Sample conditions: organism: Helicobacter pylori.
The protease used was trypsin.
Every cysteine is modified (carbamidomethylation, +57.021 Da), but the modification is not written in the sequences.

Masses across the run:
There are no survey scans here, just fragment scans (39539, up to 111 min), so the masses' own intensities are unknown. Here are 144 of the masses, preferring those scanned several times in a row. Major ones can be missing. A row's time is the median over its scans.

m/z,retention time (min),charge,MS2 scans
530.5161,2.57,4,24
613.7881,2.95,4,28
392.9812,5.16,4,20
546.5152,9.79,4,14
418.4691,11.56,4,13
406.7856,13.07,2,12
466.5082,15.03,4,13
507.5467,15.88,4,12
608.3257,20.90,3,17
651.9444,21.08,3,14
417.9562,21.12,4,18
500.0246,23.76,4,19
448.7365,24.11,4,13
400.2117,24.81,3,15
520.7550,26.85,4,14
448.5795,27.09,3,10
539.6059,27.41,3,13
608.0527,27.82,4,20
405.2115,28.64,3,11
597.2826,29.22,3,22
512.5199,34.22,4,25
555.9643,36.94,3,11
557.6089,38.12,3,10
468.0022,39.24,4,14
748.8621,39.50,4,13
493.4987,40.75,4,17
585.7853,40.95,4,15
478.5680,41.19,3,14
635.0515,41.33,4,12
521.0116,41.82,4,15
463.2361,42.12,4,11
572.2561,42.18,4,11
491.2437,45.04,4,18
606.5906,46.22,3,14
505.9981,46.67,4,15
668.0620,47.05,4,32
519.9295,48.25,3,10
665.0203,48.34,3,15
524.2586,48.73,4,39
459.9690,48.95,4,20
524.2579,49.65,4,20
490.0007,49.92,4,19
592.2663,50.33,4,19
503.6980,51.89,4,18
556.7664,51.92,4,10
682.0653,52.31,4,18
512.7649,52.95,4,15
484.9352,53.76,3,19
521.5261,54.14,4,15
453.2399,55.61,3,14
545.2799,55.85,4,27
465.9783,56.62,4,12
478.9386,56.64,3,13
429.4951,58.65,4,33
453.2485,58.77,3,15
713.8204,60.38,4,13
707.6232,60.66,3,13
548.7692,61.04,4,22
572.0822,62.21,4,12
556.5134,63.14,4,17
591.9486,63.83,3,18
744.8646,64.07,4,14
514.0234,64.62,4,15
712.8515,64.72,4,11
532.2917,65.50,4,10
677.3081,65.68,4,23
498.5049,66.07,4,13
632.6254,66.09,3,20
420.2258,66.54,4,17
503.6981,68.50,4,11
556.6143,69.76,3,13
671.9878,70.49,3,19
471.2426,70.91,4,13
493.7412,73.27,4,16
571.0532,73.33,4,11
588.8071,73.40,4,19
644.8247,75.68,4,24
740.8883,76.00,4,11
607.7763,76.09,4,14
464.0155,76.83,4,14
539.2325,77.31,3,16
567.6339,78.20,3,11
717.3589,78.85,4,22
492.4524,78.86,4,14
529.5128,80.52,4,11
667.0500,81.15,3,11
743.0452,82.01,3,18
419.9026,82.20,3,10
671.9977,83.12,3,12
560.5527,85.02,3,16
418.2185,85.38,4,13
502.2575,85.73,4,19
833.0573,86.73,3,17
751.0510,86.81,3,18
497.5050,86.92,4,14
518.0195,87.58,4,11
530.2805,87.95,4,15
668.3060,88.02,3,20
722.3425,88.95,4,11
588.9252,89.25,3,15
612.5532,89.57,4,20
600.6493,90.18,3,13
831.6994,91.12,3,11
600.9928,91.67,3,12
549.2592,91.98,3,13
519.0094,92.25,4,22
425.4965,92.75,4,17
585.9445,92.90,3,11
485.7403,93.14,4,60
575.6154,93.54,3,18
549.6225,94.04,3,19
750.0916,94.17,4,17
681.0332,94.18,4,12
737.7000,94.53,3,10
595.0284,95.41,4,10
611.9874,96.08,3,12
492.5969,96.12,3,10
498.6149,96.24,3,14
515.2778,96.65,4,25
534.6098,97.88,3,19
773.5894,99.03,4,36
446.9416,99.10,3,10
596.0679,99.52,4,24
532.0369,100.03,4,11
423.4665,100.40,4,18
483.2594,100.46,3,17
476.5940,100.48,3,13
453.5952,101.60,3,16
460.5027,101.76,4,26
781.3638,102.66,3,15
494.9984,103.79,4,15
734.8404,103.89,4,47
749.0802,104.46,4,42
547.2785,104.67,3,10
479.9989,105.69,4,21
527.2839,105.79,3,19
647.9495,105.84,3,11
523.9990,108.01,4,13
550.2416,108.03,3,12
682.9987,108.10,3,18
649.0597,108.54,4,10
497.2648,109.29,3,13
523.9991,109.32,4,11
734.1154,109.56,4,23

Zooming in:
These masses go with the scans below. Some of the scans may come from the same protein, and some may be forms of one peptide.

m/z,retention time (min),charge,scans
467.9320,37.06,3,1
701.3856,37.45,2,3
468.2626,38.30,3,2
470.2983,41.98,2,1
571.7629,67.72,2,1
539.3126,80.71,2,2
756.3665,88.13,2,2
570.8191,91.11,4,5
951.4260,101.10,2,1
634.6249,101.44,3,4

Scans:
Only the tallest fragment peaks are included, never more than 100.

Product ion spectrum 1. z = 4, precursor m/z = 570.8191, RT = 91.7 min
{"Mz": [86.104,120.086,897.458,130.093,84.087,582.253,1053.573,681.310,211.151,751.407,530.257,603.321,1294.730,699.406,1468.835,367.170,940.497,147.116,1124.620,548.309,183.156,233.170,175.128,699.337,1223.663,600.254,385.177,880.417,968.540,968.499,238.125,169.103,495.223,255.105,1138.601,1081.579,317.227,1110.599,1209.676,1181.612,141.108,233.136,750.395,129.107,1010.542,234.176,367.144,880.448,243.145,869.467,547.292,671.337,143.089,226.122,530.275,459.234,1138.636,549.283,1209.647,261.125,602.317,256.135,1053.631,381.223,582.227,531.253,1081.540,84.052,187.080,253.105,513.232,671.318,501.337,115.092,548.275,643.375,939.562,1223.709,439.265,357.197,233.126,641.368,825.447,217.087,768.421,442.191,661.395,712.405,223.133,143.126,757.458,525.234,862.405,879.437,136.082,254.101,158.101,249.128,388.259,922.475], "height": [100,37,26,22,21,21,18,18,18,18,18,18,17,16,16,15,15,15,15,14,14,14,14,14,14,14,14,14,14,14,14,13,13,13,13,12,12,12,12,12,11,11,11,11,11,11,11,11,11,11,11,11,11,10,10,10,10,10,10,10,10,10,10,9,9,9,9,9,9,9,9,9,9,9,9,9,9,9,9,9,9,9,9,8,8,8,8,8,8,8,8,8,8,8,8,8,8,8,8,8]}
Shortlist:
1. PASEGTGVIAGGSTRPIVELAGIK (confidence 99%)
Identified fragments: y1-H2O+ (129.107); a2+ (141.108); y1+ (147.116); b2+ (169.103); b3-H2O+ (238.125); b3+ (256.135); y3+ (317.227); b4-H2O+ (367.170); b4+ (385.177); y4+ (388.259); int. PIVE (439.265); b5+ (442.191); y5+ (501.337); b6-H2O+ (525.234); b7-H2O+ (582.253); b7+ (600.254); b15++ (671.337); b8-H2O+ (681.310); b8+ (699.337); y14++ (699.406); y7-NH3+ (712.405); b11-H2O+ (922.475); y9+ (939.562); b11+ (940.497); y15+ (1468.835)

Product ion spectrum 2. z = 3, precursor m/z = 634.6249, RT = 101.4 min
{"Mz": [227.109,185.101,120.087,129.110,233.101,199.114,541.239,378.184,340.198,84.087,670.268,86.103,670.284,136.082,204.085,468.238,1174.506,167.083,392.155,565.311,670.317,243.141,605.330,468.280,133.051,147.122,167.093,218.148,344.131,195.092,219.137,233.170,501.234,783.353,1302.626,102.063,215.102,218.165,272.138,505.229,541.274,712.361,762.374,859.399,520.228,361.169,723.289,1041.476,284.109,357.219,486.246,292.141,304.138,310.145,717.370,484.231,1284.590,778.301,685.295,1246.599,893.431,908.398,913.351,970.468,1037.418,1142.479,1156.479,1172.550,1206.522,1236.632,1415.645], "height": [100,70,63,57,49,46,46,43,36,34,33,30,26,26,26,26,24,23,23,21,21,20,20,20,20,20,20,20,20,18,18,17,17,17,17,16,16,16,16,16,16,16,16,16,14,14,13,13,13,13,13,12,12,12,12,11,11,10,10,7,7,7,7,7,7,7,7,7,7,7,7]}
Shortlist:
1. EIPEMKDEFLEYCAK (confidence 65%)
2. EMPEIKDEFLEYCAK (confidence 30%)
More than one peptide fits the precursor and some of the fragments.
Identified fragments (top candidate): y2+ (218.148); b2+ (243.141); b3+ (340.198); y3+ (378.184); y4+ (541.239); y5+ (670.284); y6+ (783.353); y8-H2O+ (1041.476); y9-H2O+ (1156.479); y9+ (1174.506); y10-H2O+ (1284.590); y10+ (1302.626); y11-H2O+ (1415.645)

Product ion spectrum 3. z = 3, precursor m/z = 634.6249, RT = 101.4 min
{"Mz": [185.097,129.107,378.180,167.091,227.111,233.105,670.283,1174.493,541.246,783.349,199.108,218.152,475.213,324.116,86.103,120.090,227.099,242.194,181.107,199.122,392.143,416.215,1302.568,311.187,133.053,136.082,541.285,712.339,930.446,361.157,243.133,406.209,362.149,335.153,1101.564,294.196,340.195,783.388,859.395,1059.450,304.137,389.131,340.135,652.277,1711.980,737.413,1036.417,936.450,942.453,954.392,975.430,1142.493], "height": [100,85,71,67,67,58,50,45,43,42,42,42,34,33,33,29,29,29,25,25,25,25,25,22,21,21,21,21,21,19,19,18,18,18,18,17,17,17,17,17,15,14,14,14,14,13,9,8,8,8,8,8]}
Shortlist:
1. EIPEMKDEFLEYCAK (confidence 70%)
2. EMPEIKDEFLEYCAK (confidence 25%)
More than one peptide fits the precursor and some of the fragments.
Identified fragments (top candidate): y2+ (218.152); b2+ (243.133); b3+ (340.195); y3-NH3+ (361.157); y3+ (378.180); int. DEF (392.143); y4+ (541.246); y5-H2O+ (652.277); y5+ (670.283); y6+ (783.388); y7+ (930.446); b8-H2O+ (954.392); y8+ (1059.450); y9+ (1174.493); y10+ (1302.568)

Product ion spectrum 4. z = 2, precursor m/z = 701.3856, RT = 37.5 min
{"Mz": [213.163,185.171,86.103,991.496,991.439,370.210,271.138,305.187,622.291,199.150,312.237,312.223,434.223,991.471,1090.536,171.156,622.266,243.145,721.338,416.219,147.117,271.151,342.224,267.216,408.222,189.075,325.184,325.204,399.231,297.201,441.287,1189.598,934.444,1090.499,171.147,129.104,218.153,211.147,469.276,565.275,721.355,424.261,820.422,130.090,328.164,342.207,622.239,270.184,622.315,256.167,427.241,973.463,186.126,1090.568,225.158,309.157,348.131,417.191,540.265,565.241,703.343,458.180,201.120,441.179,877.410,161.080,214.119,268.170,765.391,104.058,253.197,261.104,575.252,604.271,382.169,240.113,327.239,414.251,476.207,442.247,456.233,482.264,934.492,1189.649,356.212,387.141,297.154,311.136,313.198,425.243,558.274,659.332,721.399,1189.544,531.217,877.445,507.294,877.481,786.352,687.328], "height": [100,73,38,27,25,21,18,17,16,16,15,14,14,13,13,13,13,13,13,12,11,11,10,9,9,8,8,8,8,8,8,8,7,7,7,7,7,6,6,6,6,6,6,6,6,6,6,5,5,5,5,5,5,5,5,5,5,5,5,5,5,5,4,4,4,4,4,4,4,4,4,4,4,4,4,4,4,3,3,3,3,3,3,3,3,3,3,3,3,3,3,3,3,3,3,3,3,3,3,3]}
Shortlist:
1. IVVVGGGVVGMESAK (confidence 99%)
Identified fragments: y1-H2O+ (129.104); y1-NH3+ (130.090); y1+ (147.117); int. VV-CO (171.147); a2+ (185.171); int. VV (199.150); y2-NH3+ (201.120); b2+ (213.163); int. VGG (214.119); y2+ (218.153); int. VVG (256.167); int. VGGG (271.138); y3+ (305.187); b3+ (312.223); int. MES (348.131); y4-H2O+ (416.219); y4-NH3+ (417.191); y4+ (434.223); y5+ (565.275); y6-H2O+ (604.271); y6+ (622.291); y7-H2O+ (703.343); y7+ (721.355); y8+ (820.422); y9+ (877.445); y10+ (934.444); y11-H2O+ (973.463); y11+ (991.496); y12+ (1090.568); y13+ (1189.649)

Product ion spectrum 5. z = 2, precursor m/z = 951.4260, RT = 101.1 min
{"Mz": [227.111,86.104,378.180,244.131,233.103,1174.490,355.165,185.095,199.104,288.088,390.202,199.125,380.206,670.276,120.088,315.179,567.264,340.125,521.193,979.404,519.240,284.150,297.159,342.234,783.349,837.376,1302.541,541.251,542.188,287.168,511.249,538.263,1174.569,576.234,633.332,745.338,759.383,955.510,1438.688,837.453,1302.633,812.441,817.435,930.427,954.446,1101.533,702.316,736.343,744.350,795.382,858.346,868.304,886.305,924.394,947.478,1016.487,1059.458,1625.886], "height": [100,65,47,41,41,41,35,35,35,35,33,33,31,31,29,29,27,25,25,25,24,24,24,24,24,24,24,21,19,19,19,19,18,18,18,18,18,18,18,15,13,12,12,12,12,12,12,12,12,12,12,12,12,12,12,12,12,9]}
Shortlist:
1. EMPEIKDEFLEYCAK (confidence 75%)
2. EIPEMKDEFLEYCAK (confidence 15%)
More than one peptide fits the precursor and some of the fragments.
Identified fragments (top candidate): a2+ (233.103); b3-H2O+ (340.125); y3+ (378.180); int. EFL (390.202); int. EFLE (519.240); y4+ (541.251); y5+ (670.276); y6+ (783.349); y7+ (930.427); b8-H2O+ (954.446); y8+ (1059.458); b9-H2O+ (1101.533); y9+ (1174.490); y10+ (1302.633)

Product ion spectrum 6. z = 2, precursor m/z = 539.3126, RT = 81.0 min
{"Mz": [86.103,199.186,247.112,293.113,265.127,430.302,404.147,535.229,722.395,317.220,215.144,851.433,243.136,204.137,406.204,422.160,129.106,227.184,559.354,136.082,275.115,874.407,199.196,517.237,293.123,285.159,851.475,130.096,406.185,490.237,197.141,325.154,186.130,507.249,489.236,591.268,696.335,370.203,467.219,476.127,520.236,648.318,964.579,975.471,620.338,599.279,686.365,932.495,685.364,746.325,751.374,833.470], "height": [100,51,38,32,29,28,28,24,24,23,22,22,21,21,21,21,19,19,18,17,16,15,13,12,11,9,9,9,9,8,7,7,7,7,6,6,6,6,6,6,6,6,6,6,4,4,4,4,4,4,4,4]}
Shortlist:
1. LLEYELLGK (confidence 99%)
Identified fragments: a2+ (199.186); y2+ (204.137); b2+ (227.184); y3+ (317.220); int. EYE-H2O (404.147); int. LEY (406.204); int. EYE (422.160); y4+ (430.302); y5+ (559.354); a5+ (620.338); b5+ (648.318); y6+ (722.395); y7-H2O+ (833.470); y7+ (851.433)

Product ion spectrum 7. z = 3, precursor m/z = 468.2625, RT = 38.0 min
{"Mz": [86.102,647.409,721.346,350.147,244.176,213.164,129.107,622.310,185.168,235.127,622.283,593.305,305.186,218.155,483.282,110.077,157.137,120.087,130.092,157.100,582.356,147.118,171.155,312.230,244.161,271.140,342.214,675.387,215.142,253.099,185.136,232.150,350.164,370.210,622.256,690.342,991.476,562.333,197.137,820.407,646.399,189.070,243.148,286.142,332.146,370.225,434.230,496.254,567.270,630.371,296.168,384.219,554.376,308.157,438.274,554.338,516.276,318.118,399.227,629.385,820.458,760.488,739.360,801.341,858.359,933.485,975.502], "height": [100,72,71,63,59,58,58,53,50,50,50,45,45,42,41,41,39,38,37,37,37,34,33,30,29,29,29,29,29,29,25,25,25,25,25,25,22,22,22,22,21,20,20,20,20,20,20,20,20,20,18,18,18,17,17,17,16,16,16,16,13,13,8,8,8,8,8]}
Shortlist:
1. IVVVGGGVVGMESAK as its M+1 isotope (confidence 99%)
Identified fragments: y1-NH3+ (130.092); y1+ (147.118); a2+ (185.168); b2+ (213.164); y2+ (218.155); int. VGGG (271.140); y3+ (305.186); b3+ (312.230); int. GME (318.118); y4+ (434.230); y11++ (496.254); a7+ (554.376); b7+ (582.356); y6+ (622.283); y7+ (721.346); y8+ (820.407); y11+ (991.476)

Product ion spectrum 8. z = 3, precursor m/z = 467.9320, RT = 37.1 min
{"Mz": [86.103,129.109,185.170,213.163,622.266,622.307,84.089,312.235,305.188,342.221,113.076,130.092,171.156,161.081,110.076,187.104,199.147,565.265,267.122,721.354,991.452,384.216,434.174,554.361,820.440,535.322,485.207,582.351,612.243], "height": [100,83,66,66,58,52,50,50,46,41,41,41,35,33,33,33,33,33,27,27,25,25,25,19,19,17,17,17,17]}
Same neutral mass as scan 4, at another charge and at about the same time. The peaks in common include scan 4's b2+, y3+, y5+, y7+ and y8+.
Shortlist:
1. IVVVGGGVVGMESAK (confidence 99%)
Identified fragments: a2+ (185.170); b2+ (213.163); y3+ (305.188); b3+ (312.235); a7+ (554.361); y5+ (565.265); b7+ (582.351); y6+ (622.266); y7+ (721.354); y8+ (820.440); y11+ (991.452)

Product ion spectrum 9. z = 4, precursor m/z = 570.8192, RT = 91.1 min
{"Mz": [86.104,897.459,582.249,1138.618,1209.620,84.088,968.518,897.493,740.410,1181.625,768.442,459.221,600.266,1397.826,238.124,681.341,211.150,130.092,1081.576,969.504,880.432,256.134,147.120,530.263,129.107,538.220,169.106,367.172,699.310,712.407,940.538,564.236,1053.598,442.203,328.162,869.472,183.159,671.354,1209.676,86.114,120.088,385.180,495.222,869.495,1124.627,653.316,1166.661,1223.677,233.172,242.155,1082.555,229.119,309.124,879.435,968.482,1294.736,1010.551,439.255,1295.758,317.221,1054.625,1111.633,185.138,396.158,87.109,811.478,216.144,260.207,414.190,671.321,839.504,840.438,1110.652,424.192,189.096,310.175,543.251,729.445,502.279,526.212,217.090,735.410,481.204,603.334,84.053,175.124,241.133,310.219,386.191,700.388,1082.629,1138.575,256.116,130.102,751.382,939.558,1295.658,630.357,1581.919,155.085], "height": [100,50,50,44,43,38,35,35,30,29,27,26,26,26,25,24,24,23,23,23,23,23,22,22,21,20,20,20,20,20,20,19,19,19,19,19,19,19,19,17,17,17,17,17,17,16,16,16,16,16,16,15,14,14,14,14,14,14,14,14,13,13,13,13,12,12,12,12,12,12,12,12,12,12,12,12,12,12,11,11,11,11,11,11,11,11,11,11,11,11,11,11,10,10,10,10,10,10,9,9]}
The same precursor as scan 1. Shared peaks include scan 1's b3+, b4+, b5+, b7+, y1+, y3+ and y9+.
Shortlist:
1. PASEGTGVIAGGSTRPIVELAGIK (confidence 99%)
Identified fragments: y1-NH3+ (130.092); y1+ (147.120); b3-H2O+ (238.124); int. IAG (242.155); b3+ (256.134); y2+ (260.207); int. PIV (310.219); y3+ (317.221); b4-H2O+ (367.172); b4+ (385.180); b5-H2O+ (424.192); int. PIVE (439.255); b5+ (442.203); b6+ (543.251); b7-H2O+ (582.249); b7+ (600.266); y6+ (630.357); b15++ (671.354); b8-H2O+ (681.341); b8+ (699.310); y7-NH3+ (712.407); y7+ (729.445); y18++ (869.495); y9+ (939.558); y14+ (1397.826); y16+ (1581.919)

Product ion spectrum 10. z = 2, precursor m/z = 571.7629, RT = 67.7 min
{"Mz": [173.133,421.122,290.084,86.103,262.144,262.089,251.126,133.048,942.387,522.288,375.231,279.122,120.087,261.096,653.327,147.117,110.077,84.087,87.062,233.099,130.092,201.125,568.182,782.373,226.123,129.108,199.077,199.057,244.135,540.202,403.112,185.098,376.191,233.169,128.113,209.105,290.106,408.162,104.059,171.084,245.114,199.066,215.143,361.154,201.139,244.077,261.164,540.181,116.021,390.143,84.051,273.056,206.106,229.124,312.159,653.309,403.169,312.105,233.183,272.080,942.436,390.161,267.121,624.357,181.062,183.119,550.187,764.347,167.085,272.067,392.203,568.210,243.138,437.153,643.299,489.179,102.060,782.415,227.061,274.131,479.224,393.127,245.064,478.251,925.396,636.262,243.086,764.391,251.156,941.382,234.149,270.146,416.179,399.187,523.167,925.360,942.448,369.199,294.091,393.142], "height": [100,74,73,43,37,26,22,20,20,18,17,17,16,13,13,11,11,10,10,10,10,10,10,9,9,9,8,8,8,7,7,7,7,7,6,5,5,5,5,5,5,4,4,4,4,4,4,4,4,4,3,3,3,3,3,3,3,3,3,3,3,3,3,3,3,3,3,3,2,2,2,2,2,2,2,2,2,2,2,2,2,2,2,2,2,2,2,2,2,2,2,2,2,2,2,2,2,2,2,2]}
Shortlist:
1. SLCEMFIDK (confidence 99%)
Identified fragments: y1+ (147.117); a2+ (173.133); b2-H2O+ (183.119); b2+ (201.125); y2-H2O+ (244.135); y2-NH3+ (245.114); y2+ (262.144); b3+ (361.154); y3+ (375.231); int. FID (376.191); int. EMF-H2O (390.143); int. MFI (392.203); int. CEM-H2O (403.112); int. LCE (403.169); int. EMF (408.162); int. CEM (421.122); y4+ (522.288); int. CEMF (568.182); y5+ (653.327); y6-H2O+ (764.347); y6+ (782.373); y7-NH3+ (925.396); y7+ (942.387)

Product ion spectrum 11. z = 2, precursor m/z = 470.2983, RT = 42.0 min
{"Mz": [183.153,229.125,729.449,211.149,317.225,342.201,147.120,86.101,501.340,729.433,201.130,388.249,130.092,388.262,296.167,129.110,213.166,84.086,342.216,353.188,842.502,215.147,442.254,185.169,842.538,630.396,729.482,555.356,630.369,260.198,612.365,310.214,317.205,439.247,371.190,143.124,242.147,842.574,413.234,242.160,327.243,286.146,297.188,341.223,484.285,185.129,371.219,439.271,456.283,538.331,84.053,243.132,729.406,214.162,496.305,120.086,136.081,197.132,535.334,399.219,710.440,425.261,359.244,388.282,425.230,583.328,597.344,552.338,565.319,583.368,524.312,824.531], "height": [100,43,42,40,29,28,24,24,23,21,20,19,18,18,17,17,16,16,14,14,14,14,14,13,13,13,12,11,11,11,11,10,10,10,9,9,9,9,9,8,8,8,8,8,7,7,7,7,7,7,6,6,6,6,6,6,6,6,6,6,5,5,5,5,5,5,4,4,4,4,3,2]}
Relative to scan 1, this peptide measures about 1340.67 Da lighter. The peaks in common include scan 1's y3+, y4+ and y5+.
Shortlist:
1. PIVELAGIK (confidence 99%)
Identified fragments: a2+ (183.153); b2+ (211.149); int. LAG (242.147); y2+ (260.198); b3+ (310.214); y3+ (317.225); int. IVE (342.201); int. ELAG (371.190); y4-NH3+ (371.219); y4+ (388.262); b4+ (439.247); y5+ (501.340); b5+ (552.338); y6-H2O+ (612.365); y6+ (630.369); y7+ (729.449); y8-H2O+ (824.531); y8+ (842.538)

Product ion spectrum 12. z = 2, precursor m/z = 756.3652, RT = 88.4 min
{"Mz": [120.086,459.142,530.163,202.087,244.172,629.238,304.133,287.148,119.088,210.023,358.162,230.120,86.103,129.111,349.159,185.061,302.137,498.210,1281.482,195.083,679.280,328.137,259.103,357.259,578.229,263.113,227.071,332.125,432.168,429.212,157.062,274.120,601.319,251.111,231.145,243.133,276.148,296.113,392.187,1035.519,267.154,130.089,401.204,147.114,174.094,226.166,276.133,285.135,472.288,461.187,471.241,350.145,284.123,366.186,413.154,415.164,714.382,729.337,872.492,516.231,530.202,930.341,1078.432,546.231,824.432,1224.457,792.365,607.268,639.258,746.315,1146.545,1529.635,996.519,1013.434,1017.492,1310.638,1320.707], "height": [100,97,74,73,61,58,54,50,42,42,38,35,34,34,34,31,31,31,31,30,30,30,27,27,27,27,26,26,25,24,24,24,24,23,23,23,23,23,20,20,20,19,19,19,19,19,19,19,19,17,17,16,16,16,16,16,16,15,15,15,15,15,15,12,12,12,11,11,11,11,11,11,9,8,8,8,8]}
Shortlist:
1. SNFQYSALEN(deam)IPK (confidence 99%)
Identified fragments: imm F (120.086); y1-NH3+ (130.089); y1+ (147.114); a2+ (174.094); b2-NH3+ (185.061); b2+ (202.087); y2+ (244.172); b3-NH3+ (332.125); b3+ (349.159); y3+ (357.259); int. ALEN(deam) (429.212); y4+ (472.288); y5+ (601.319); y8+ (872.492)

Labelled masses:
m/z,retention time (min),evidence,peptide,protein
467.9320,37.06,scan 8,IVVVGGGVVGMESAK,Alanine dehydrogenase 1 (A0AB36KHG9)
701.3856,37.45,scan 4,IVVVGGGVVGMESAK,Alanine dehydrogenase 1 (A0AB36KHG9)
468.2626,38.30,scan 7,IVVVGGGVVGMESAK as its M+1 isotope,Alanine dehydrogenase 1 (A0AB36KHG9)
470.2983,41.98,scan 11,PIVELAGIK,rpsE
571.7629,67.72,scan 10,SLCEMFIDK,Alanine dehydrogenase 1 (A0AB36KHG9)
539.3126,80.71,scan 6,LLEYELLGK,dprA
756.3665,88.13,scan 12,SNFQYSALEN(deam)IPK,dprA
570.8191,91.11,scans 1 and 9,PASEGTGVIAGGSTRPIVELAGIK,rpsE
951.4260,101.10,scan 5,EMPEIKDEFLEYCAK (uncertain),-
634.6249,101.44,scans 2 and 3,EIPEMKDEFLEYCAK (uncertain),"dprA, if the peptide is right"

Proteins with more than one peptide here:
- Scans 1, 9 and 11: 2 peptides of Small ribosomal subunit protein uS5 (rpsE, P66572). These scans cover residues 96-119 of its 147 residues.
- Scans 4, 7, 8 and 10: 2 peptides of Alanine dehydrogenase 1 (B0X41_01790, A0AB36KHG9). These scans cover residues 100-108 and 174-188 of its 380 residues.
- Scans 6 and 12: 2 peptides of DNA-protecting protein DprA (dprA, A0A438ZPJ3). These scans cover residues 3-15 and 247-255 of its 266 residues. Scans 2 and 3 may belong here too.